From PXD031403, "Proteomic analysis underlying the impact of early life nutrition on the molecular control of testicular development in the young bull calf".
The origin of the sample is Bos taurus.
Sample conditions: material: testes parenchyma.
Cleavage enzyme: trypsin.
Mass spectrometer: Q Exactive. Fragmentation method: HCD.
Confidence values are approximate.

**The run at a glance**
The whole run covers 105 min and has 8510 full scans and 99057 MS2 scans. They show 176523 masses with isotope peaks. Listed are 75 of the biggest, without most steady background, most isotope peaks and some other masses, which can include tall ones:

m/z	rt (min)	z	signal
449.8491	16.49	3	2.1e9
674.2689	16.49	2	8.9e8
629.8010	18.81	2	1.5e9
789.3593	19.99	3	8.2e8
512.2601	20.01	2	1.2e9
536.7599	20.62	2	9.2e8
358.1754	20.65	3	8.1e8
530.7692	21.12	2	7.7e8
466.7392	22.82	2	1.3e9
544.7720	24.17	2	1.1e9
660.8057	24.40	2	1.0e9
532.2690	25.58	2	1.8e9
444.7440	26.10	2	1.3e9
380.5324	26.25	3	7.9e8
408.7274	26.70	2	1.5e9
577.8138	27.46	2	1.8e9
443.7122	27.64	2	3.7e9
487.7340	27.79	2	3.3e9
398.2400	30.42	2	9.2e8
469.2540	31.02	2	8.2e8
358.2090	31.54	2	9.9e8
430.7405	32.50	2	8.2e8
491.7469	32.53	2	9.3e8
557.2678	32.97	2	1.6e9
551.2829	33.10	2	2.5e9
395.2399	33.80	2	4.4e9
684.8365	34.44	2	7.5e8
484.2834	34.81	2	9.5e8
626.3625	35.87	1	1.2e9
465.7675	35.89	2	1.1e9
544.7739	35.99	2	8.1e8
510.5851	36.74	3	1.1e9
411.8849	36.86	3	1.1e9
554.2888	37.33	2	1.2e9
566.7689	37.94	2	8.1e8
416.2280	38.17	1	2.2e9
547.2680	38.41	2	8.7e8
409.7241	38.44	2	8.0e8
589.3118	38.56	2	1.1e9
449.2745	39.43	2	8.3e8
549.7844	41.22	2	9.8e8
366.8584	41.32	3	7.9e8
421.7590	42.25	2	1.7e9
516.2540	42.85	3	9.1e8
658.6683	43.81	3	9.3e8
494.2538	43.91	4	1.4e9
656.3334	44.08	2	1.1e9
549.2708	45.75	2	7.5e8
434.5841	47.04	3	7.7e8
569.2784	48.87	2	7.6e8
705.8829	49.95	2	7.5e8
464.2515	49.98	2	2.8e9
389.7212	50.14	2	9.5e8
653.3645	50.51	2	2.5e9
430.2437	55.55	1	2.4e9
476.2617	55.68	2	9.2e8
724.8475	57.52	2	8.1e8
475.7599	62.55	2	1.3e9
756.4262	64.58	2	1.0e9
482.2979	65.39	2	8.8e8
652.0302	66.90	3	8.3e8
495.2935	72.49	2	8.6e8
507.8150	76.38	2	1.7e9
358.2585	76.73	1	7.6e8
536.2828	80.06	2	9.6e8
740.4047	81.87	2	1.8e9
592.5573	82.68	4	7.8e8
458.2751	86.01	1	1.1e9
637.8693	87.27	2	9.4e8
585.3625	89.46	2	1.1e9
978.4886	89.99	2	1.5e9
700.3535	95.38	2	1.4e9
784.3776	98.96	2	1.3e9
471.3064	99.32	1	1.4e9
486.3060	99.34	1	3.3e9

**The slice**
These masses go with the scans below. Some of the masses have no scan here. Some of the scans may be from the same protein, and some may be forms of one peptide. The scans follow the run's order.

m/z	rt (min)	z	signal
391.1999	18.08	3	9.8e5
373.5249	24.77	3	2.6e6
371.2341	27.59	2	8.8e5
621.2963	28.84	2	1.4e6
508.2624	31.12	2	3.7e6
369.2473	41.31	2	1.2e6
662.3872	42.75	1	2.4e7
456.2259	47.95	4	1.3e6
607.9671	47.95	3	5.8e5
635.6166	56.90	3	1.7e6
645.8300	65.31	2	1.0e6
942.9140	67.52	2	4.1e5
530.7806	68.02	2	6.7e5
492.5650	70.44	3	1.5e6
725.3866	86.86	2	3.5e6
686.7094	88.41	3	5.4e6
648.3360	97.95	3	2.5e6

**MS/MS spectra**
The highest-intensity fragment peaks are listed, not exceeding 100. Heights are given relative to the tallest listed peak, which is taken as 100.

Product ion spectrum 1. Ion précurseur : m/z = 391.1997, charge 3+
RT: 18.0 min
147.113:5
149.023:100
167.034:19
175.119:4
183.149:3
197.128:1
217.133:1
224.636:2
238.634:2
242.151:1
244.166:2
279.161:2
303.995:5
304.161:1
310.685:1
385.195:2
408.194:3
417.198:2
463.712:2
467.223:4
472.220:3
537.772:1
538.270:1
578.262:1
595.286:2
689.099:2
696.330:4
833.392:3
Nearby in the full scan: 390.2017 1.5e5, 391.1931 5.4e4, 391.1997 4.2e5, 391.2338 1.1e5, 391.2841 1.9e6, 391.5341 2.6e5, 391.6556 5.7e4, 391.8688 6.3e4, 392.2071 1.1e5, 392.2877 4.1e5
Peptide candidates: {"PLQHTQYER": "99%"}
Source protein: Dolichyl-diphosphooligosaccharide--protein glycosyltransferase 48 kDa subunit (DDOST, A6QPY0)
Identified fragments: 175.119: y1; 304.161: y2; 467.223: y3; 595.286: y4; 696.330: y5; 833.392: y6; 417.198: y6^2+; 537.772: y8^2+; 238.634: b4^2+; 578.262: y4-NH3; 408.194: y6-H2O^2+; 472.220: y7-H2O^2+; 183.149: a2; 385.195: precursor-H2O^3+; 538.270: y8^2+ isotope

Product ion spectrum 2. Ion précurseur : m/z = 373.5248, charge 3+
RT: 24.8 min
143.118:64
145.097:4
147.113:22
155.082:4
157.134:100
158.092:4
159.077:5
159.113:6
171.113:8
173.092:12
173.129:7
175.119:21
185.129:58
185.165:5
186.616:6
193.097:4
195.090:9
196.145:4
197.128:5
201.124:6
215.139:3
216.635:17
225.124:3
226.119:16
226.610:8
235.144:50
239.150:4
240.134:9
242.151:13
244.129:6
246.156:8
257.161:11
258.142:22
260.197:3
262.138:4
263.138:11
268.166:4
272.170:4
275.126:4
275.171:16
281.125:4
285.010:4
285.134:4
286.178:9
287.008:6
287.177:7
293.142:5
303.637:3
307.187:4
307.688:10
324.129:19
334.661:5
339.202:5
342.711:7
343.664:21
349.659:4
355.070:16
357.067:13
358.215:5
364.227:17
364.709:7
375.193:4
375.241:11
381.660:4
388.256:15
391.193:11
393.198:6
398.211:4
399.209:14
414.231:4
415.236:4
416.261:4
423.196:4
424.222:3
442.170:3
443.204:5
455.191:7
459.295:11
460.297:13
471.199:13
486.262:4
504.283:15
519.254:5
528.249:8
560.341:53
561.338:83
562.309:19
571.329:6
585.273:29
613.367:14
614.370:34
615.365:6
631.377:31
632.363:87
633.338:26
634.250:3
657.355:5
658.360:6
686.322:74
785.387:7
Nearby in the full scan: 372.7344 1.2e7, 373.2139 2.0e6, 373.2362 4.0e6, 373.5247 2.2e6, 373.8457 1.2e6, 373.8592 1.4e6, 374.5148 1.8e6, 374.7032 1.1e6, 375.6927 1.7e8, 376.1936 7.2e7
Peptide candidates: {"GIYVTGESHR": "99%"}
Source protein: Membrane cofactor protein (CD46, A0A3Q1M3Z1)
Identified fragments: 175.119: y1; 399.209: y3; 528.249: y4; 585.273: y5; 293.142: y5^2+; 686.322: y6; 343.664: y6^2+; 785.387: y7; 393.198: y7^2+; 171.113: b2; 158.092: y1-NH3; 334.661: y6-H2O^2+; 415.236: b4-H2O; 143.118: a2
Further peaks fit a co-eluting peptide: LATALQK [z=2] - 147.113: y1; 185.129: b2; 275.171: y2; 286.178: b3; 388.256: y3; 459.295: y4; 560.341: y5; 631.377: y6

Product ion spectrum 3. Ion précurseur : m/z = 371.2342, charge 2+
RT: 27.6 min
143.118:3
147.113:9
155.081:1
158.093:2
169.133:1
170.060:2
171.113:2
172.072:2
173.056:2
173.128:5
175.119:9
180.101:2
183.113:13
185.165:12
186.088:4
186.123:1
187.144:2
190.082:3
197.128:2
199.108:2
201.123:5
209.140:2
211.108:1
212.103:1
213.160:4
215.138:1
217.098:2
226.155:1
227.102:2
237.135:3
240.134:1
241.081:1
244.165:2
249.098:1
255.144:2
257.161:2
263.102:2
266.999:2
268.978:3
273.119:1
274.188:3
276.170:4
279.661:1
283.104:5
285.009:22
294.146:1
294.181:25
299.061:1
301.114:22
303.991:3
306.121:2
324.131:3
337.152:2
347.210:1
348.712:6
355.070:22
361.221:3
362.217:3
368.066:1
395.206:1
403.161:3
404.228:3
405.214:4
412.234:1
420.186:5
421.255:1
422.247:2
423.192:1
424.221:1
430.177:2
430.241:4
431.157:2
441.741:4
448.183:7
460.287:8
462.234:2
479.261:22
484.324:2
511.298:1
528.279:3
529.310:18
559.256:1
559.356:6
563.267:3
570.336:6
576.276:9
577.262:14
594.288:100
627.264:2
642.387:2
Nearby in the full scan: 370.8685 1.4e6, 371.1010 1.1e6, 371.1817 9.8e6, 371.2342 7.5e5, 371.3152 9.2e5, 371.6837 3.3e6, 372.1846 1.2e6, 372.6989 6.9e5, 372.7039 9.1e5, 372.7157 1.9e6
Peptide candidates: {"VIVGTPR": "90%"}
Source protein: RAB34, member RAS oncogene family (RAB34, A0AAA9SF57)
Identified fragments: 175.119: y1; 430.241: y4; 529.310: y5; 642.387: y6; 213.160: b2; 158.093: y1-NH3; 255.144: y2-NH3; 412.234: y4-H2O; 511.298: y5-H2O; 185.165: a2

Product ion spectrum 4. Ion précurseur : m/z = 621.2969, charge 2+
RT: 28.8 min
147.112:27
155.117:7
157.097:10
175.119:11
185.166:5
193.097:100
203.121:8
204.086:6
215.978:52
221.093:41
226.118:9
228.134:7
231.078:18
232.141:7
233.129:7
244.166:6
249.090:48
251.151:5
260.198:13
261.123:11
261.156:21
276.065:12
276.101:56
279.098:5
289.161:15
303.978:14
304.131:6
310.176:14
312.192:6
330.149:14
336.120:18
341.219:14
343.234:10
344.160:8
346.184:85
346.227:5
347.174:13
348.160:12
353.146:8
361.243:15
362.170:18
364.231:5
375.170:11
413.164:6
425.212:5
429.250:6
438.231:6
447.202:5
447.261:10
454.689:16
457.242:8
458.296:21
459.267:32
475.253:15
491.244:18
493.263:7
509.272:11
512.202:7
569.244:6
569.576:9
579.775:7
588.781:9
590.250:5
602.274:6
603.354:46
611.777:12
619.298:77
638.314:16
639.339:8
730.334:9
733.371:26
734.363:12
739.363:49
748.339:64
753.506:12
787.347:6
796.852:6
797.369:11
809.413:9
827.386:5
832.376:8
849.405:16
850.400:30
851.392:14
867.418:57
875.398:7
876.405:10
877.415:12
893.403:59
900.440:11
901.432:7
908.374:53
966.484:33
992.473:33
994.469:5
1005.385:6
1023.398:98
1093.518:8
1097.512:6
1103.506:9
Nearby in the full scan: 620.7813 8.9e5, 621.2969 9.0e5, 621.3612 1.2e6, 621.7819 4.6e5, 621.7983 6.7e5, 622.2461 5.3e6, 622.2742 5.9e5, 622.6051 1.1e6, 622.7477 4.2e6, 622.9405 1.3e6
Peptide candidates: {"SGMVQTEAQYK": "99%"}
Source protein: Tyrosine-protein phosphatase non-receptor type (PTPN6, A0A3Q1M739)
Identified fragments: 147.112: y1; 310.176: y2; 438.231: y3; 509.272: y4; 638.314: y5; 739.363: y6; 867.418: y7; 966.484: y8; 276.101: b3; 375.170: b4; 849.405: y7-H2O; 850.400: y7-NH3; 425.212: y7-H2O^2+; 347.174: a4
Further peaks fit a co-eluting peptide: GYDC(cam)EC(cam)LGGGR [z=2] - 175.119: y1; 221.093: b2; 232.141: y2; 289.161: y3; 336.120: b3; 346.184: y4; 459.267: y5; 619.298: y6; 748.339: y7; 908.374: y8; 1023.398: y9

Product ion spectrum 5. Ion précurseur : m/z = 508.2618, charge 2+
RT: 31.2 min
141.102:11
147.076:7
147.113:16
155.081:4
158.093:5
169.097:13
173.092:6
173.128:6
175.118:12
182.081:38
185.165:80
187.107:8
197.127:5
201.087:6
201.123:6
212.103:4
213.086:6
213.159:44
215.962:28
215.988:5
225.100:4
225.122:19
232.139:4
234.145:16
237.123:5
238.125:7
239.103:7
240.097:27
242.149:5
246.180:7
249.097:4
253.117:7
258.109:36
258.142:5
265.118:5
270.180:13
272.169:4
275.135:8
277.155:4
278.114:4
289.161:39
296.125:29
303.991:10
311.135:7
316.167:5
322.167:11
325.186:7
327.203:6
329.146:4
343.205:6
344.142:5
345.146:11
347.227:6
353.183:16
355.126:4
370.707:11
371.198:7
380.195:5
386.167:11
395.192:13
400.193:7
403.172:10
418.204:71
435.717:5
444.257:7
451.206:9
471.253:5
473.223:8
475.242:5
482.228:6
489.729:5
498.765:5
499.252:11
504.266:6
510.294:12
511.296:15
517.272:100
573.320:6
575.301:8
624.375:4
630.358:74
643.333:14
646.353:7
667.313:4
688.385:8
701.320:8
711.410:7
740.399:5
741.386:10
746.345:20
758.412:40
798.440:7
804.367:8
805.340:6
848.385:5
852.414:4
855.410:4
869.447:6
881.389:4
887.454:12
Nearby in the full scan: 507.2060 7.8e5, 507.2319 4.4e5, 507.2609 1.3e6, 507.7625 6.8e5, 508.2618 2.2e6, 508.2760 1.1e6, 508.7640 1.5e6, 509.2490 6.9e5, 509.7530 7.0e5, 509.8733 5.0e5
Peptide candidates: {"GAEQLVEGGR": "99%"}
Source protein: tRNA (cytosine(34)-C(5))-methyltransferase (NSUN2, A0AAA9SZ98)
Identified fragments: 175.118: y1; 232.139: y2; 289.161: y3; 418.204: y4; 517.272: y5; 630.358: y6; 758.412: y7; 887.454: y8; 258.109: b3; 386.167: b4; 499.252: b5; 158.093: y1-NH3; 400.193: y4-H2O; 740.399: y7-H2O; 741.386: y7-NH3; 370.707: y7-H2O^2+; 371.198: y7-NH3^2+; 869.447: y8-H2O; 435.717: y8-NH3^2+; 240.097: b3-H2O; 482.228: b5-NH3; 471.253: a5; 311.135: int. AEQ-H2O; 329.146: int. AEQ

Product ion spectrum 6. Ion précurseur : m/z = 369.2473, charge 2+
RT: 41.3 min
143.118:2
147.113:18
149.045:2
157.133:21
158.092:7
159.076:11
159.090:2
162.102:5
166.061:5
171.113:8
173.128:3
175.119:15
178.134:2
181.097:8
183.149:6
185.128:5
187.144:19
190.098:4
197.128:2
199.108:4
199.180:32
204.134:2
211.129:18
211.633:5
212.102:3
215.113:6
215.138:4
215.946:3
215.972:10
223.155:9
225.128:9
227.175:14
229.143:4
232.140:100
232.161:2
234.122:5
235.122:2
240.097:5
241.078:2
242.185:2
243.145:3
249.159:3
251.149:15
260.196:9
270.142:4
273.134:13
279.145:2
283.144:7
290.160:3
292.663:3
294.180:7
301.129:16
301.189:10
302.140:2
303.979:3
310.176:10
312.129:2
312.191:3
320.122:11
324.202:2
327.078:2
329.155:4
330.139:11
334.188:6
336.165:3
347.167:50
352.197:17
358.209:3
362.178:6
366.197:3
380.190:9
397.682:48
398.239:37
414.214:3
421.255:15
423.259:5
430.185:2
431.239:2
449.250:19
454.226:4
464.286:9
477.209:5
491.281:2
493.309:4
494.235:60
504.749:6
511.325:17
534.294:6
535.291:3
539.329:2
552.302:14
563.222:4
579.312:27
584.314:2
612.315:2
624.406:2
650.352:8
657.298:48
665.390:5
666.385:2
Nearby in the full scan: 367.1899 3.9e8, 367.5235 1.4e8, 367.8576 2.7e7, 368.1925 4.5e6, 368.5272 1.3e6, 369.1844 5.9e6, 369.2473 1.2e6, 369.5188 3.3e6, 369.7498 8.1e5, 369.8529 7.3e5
Peptide candidates: {"IILPPGK": "90%"}
Source protein: Elongation factor Tu, mitochondrial (TUFM, P49410)
Identified fragments: 147.113: y1; 204.134: y2; 301.189: y3; 398.239: y4; 511.325: y5; 624.406: y6; 227.175: b2; 199.180: a2

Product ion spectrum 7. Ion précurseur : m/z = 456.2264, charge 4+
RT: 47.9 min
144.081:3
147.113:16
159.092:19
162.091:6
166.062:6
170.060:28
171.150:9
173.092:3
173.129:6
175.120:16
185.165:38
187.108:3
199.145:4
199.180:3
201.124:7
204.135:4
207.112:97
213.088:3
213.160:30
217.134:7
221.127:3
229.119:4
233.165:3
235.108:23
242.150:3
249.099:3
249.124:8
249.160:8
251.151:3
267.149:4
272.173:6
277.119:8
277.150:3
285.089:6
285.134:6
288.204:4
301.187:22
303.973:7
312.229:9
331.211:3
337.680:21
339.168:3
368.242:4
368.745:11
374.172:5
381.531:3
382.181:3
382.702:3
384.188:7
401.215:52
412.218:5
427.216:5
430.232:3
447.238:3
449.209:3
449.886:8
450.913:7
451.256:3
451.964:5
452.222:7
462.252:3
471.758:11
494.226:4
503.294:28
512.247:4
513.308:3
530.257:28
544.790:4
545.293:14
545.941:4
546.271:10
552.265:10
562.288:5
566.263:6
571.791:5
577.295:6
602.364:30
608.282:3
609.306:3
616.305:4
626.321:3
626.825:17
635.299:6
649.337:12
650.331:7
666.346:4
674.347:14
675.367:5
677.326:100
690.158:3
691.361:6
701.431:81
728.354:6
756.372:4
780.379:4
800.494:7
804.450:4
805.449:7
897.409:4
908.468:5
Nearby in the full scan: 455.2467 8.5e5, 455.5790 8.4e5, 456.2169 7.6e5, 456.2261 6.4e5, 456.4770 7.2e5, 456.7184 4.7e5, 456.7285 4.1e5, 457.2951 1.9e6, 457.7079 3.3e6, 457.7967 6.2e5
Peptide candidates: {"WDLQHPHPHPFEPGK": "90%"}
Source protein: Hepatocyte growth factor-like protein (MST1, A0A3Q1LSX3)
Identified fragments: 147.113: y1; 204.135: y2; 301.187: y3; 430.232: y4; 577.295: y5; 674.347: y6; 337.680: y6^2+; 908.468: y8; 571.791: y10^2+; 381.531: y10^3+; 427.216: y11^3+; 545.941: y14^3+; 187.108: y2-NH3; 412.218: y4-H2O; 897.409: b7-NH3; 449.209: b7-NH3^2+; 566.263: b9-NH3^2+; 451.964: precursor-NH3^4+; 159.092: Imm-W

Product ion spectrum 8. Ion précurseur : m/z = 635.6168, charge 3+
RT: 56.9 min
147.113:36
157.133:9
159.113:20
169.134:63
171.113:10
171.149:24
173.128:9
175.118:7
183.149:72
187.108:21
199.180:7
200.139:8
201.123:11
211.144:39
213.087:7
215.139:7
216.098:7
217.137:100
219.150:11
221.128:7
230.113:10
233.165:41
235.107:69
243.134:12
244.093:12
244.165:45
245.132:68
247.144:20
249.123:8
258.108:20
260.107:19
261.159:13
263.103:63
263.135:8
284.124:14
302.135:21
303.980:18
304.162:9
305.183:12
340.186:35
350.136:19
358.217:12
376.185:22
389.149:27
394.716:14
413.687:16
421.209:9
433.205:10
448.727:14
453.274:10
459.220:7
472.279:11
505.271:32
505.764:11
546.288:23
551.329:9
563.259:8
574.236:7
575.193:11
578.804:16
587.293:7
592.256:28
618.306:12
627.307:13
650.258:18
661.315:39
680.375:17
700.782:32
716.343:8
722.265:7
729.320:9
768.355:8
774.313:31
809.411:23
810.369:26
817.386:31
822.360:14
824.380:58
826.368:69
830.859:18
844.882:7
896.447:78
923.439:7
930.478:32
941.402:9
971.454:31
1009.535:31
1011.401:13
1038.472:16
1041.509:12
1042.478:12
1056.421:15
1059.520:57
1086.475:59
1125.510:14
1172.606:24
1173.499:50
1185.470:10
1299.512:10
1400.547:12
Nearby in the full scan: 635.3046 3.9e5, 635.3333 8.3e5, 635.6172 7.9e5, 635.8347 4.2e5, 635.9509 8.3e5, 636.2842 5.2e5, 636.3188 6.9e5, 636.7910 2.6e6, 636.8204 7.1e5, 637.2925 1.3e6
Peptide candidates: {"IMLFTNEDDPHGDDSAK": "99%"}
Source protein: X-ray repair cross-complementing protein 6 (XRCC6, F1MMD5)
Identified fragments: 147.113: y1; 305.183: y3; 592.256: y6; 729.320: y7; 826.368: y8; 413.687: y8^2+; 941.402: y9; 1056.421: y10; 1185.470: y11; 1299.512: y12; 650.258: y12^2+; 1400.547: y13; 700.782: y13^2+; 774.313: y14^2+; 830.859: y15^2+; 245.132: b2; 358.217: b3; 200.139: y2-H2O; 201.123: y2-NH3; 217.137: a2
Further peaks fit a co-eluting peptide: DFLSEETFRK [z=2] - 263.103: b2; 376.185: b3; 551.329: y4; 680.375: y5; 809.411: y6; 896.447: y7; 1009.535: y8

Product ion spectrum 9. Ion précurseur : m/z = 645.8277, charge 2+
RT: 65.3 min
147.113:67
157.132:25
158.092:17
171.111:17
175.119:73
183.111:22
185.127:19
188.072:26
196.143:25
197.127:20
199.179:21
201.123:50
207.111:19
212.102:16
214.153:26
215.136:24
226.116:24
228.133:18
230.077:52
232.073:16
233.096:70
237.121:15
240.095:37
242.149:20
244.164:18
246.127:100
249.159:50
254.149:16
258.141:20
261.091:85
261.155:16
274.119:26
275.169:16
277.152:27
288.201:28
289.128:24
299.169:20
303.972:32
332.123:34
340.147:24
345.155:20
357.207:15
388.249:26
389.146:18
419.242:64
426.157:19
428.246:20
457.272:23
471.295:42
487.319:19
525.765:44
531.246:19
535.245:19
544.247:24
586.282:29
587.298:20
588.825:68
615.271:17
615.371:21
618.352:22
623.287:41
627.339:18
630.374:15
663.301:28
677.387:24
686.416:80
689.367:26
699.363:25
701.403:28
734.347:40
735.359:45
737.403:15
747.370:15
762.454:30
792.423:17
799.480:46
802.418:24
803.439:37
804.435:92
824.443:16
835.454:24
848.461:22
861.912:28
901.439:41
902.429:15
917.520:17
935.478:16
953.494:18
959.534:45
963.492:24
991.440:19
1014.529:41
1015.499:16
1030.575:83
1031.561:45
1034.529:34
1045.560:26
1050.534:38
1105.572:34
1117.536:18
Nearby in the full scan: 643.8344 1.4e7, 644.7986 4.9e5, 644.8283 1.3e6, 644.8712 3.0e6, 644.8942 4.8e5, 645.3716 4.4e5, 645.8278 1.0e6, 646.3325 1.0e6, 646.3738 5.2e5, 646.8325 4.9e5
Peptide candidates: {"MEAC(cam)LAQVLQK": "90%"}
Source protein: CLIP-associating protein 1 (CLASP1, G3N2Y5)
Identified fragments: 147.113: y1; 275.169: y2; 388.249: y3; 487.319: y4; 615.371: y5; 686.416: y6; 959.534: y8; 1030.575: y9; 261.091: b2; 332.123: b3; 258.141: y2-NH3; 233.096: a2

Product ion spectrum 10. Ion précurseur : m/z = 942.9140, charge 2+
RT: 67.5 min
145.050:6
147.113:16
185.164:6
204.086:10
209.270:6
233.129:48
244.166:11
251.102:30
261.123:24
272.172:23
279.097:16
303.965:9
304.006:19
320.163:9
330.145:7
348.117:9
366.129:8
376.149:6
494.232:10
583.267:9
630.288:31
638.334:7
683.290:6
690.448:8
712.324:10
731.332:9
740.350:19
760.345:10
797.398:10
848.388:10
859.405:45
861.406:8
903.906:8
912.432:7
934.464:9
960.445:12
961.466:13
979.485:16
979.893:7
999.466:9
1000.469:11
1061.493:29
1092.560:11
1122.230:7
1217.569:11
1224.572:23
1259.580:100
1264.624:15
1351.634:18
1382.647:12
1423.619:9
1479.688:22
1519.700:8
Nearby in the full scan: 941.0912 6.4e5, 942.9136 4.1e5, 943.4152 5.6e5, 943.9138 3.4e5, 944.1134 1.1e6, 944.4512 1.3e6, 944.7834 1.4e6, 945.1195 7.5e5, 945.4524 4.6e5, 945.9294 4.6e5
Peptide candidates: {"DYSPYPYSDTISAYDK": "99%"}
Source protein: CLIP-associating protein 1 (CLASP1, G3N2Y5)
Identified fragments: 147.113: y1; 583.267: y5; 797.398: y7; 912.432: y8; 999.466: y9; 1259.580: y11; 630.288: y11^2+; 1519.700: y13; 760.345: y13^2+; 279.097: b2; 366.129: b3; 348.117: b3-H2O; 251.102: a2; 1000.469: y9 isotope

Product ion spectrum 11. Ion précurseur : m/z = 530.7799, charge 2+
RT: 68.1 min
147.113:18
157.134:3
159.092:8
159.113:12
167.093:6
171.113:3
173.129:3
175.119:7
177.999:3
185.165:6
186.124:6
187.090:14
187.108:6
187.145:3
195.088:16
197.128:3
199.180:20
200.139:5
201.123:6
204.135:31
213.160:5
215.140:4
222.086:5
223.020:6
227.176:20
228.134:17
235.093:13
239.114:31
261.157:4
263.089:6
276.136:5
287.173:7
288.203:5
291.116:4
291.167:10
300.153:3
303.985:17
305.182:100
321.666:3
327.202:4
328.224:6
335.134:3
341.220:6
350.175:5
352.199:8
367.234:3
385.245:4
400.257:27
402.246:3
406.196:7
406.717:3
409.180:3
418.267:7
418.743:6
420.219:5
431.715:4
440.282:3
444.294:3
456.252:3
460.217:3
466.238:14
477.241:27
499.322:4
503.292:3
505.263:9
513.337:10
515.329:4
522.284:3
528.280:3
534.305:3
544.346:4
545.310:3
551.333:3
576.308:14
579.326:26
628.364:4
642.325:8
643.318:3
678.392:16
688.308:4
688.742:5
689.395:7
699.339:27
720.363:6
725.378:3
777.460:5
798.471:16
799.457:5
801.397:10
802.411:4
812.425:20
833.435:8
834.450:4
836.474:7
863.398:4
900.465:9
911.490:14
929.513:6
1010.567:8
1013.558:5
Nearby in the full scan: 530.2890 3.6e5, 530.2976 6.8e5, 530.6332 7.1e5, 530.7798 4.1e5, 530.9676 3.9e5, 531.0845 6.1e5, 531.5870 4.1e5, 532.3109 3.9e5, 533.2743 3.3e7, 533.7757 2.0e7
Peptide candidates: {"MMGLEVPVGK": "99%"}
Source protein: tRNA (cytosine(34)-C(5))-methyltransferase (NSUN2, A0AAA9SZ98)
Identified fragments: 147.113: y1; 204.135: y2; 400.257: y4; 499.322: y5; 628.364: y6; 798.471: y8; 929.513: y9; 263.089: b2; 186.124: y2-H2O; 187.108: y2-NH3; 911.490: y9-H2O; 456.252: y9-H2O^2+; 235.093: a2

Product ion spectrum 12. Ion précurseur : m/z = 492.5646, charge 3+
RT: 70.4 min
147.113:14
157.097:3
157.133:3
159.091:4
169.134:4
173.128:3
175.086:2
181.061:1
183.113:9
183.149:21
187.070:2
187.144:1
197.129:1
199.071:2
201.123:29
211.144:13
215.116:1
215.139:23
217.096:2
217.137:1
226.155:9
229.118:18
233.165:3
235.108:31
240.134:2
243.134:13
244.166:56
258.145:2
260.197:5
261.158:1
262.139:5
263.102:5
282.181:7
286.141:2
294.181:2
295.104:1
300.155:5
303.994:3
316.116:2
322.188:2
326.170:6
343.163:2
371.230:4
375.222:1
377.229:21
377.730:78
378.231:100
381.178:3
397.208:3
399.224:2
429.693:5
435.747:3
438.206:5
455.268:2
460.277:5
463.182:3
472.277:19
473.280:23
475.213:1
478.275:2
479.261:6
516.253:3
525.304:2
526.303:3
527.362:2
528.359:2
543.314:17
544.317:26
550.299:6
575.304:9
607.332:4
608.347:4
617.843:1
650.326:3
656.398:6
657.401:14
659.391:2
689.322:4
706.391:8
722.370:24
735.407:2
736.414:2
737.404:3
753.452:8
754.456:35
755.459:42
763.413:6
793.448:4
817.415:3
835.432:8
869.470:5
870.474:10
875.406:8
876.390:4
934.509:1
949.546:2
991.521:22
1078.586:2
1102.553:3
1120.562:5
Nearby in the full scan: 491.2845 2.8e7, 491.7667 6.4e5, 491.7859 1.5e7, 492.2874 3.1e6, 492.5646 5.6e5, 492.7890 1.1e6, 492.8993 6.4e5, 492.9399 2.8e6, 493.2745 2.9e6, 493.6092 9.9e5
Peptide candidates: {"EDSLGVWEEHFK": "90%"}
Source protein: CLIP-associating protein 1 (CLASP1, G3N2Y5)
Identified fragments: 147.113: y1; 294.181: y2; 689.322: y5; 875.406: y6; 438.206: y6^2+; 516.253: y8^2+; 429.693: y6-NH3^2+; 159.091: Imm-W
Further peaks fit a co-eluting peptide: IDPLAPLDK [z=2] - 229.118: b2; 262.139: y2; 326.170: b3; 375.222: y3; 472.277: y4; 543.314: y5; 656.398: y6; 753.452: y7

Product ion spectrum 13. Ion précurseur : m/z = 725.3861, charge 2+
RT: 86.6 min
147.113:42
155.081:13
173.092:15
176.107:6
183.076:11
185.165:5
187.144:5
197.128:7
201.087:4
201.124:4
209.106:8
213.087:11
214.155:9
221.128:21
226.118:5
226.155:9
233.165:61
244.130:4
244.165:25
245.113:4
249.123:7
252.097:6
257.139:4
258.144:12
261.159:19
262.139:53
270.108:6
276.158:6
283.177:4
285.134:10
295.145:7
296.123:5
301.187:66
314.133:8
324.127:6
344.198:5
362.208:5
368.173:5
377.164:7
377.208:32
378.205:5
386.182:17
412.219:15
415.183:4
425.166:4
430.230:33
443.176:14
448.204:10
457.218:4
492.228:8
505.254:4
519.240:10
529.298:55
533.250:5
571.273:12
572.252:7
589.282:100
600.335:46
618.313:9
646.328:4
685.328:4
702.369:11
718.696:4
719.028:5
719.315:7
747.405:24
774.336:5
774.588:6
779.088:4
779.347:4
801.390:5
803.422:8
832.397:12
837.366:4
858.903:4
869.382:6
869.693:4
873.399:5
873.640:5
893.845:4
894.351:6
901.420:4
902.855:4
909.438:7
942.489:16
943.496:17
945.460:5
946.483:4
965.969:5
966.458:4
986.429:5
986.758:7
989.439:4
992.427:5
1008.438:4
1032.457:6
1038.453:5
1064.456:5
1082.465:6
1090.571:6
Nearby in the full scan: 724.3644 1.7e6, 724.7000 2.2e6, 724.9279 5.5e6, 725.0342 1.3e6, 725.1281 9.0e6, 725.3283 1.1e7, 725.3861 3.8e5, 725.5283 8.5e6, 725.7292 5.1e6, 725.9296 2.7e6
Peptide candidates: not identified

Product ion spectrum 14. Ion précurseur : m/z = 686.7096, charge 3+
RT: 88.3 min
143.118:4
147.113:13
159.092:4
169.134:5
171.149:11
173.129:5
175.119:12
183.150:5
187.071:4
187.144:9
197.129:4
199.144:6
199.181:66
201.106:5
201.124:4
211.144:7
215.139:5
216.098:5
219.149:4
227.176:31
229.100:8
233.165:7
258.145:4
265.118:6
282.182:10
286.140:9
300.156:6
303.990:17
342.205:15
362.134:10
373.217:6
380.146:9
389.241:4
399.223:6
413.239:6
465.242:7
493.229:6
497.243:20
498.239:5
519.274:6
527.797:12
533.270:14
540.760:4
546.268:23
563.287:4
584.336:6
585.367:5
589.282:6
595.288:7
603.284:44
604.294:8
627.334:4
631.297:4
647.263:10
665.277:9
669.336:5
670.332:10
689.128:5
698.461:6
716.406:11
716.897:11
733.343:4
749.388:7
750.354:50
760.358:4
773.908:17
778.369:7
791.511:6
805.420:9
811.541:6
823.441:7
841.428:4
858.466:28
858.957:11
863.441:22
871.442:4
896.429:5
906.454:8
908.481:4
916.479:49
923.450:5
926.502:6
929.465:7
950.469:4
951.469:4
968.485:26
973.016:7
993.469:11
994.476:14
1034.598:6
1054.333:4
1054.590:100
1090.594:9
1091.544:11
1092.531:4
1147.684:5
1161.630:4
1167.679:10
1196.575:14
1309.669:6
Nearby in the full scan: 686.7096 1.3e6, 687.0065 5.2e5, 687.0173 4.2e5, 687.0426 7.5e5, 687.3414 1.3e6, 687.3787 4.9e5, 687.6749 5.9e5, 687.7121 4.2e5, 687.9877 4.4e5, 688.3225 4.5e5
Peptide candidates: {"LLDAVDTYIPVPTRDLEK": "99%"}
Source protein: Elongation factor Tu, mitochondrial (TUFM, P49410)
Identified fragments: 147.113: y1; 389.241: y3; 858.466: y7; 1054.590: y9; 527.797: y9^2+; 1167.679: y10; 584.336: y10^2+; 773.908: y13^2+; 823.441: y14^2+; 858.957: y15^2+; 916.479: y16^2+; 973.016: y17^2+; 227.176: b2; 342.205: b3; 413.239: b4; 627.334: b6; 258.145: y2-H2O; 199.181: a2; 286.140: int. DAV; 300.156: int. LDA; 362.134: int. DTY-H2O; 380.146: int. DTY; 399.223: int. LDAV; 493.229: int. DTYI

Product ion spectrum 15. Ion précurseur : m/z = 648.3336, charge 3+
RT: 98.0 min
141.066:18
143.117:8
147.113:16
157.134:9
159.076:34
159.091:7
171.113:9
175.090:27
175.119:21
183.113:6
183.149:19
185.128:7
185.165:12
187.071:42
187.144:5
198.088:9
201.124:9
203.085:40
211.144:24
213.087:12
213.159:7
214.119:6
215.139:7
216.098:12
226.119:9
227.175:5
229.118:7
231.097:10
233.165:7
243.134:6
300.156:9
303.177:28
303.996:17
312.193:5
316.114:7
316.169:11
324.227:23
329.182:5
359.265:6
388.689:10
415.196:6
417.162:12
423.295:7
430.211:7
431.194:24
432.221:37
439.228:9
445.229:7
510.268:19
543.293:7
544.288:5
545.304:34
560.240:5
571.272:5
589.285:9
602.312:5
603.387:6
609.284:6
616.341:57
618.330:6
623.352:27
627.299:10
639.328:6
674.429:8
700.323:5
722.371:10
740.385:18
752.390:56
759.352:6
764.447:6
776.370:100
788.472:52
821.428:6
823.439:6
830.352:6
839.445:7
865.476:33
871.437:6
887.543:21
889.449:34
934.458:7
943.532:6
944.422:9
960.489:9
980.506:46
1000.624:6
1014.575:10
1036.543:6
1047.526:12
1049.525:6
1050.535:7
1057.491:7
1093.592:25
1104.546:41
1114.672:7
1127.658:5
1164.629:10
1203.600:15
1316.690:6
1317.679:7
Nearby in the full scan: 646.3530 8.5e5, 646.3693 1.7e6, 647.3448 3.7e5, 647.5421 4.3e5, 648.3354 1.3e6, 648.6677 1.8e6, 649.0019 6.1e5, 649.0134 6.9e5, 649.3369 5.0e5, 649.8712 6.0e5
Peptide candidates: {"GEETPIIVGSALC(cam)ALEQR": "99%"}
Source protein: Elongation factor Tu, mitochondrial (TUFM, P49410)
Identified fragments: 175.119: y1; 303.177: y2; 432.221: y3; 545.304: y4; 616.341: y5; 776.370: y6; 388.689: y6^2+; 889.449: y7; 445.229: y7^2+; 960.489: y8; 1047.526: y9; 1104.546: y10; 1203.600: y11; 602.312: y11^2+; 1316.690: y12; 187.071: b2; 316.114: b3; 417.162: b4; 627.299: b6; 740.385: b7; 839.445: b8; 415.196: y3-NH3; 300.156: y5-NH3^2+; 759.352: y6-NH3; 871.437: y7-H2O; 609.284: b6-H2O; 722.371: b7-H2O; 1036.543: b11-H2O; 159.076: a2; 157.134: int. AL-CO; 183.149: int. PI-CO; 185.128: int. AL; 185.165: int. IV-CO; 198.088: int. GSA-H2O; 211.144: int. PI; 213.087: int. ET-H2O; 213.159: int. IV; 215.139: int. LE-CO; 216.098: int. GSA; 227.175: int. II; 231.097: int. ET; 243.134: int. LE; 312.193: int. TPI; 324.227: int. PII; 329.182: int. GSAL; 423.295: int. PIIV

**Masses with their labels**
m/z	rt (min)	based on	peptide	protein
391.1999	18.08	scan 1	PLQHTQYER	DDOST
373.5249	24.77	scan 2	GIYVTGESHR	CD46
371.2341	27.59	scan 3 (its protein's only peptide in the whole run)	VIVGTPR	RAB34 (rests on one peptide)
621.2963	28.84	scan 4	SGMVQTEAQYK	PTPN6
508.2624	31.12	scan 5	GAEQLVEGGR	NSUN2
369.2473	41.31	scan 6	IILPPGK	TUFM
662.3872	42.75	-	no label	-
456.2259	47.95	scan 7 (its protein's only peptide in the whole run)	WDLQHPHPHPFEPGK	MST1 (rests on one peptide)
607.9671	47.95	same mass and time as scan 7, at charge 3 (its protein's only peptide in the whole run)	WDLQHPHPHPFEPGK	MST1 (rests on one peptide)
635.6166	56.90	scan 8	IMLFTNEDDPHGDDSAK	XRCC6
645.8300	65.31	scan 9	MEAC(cam)LAQVLQK	CLASP1
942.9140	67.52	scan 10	DYSPYPYSDTISAYDK	CLASP1
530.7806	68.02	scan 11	MMGLEVPVGK	NSUN2
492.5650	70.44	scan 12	EDSLGVWEEHFK	CLASP1
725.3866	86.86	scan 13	no label	-
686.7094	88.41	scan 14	LLDAVDTYIPVPTRDLEK	TUFM
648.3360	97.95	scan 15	GEETPIIVGSALC(cam)ALEQR	TUFM

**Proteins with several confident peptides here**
- Scans 5 and 11: 2 peptides of tRNA (cytosine(34)-C(5))-methyltransferase (NSUN2, A0AAA9SZ98). These scans cover residues 305-314 and 700-709 of its 777 residues.
- Scans 6, 14 and 15: 3 peptides of Elongation factor Tu, mitochondrial (TUFM, P49410). These scans cover residues 210-227, 239-256 and 389-395 of its 452 residues.
- Scans 9, 10 and 12: 3 peptides of CLIP-associating protein 1 (CLASP1, G3N2Y5). These scans cover residues 5-15, 1286-1301 and 1357-1368 of its 1561 residues.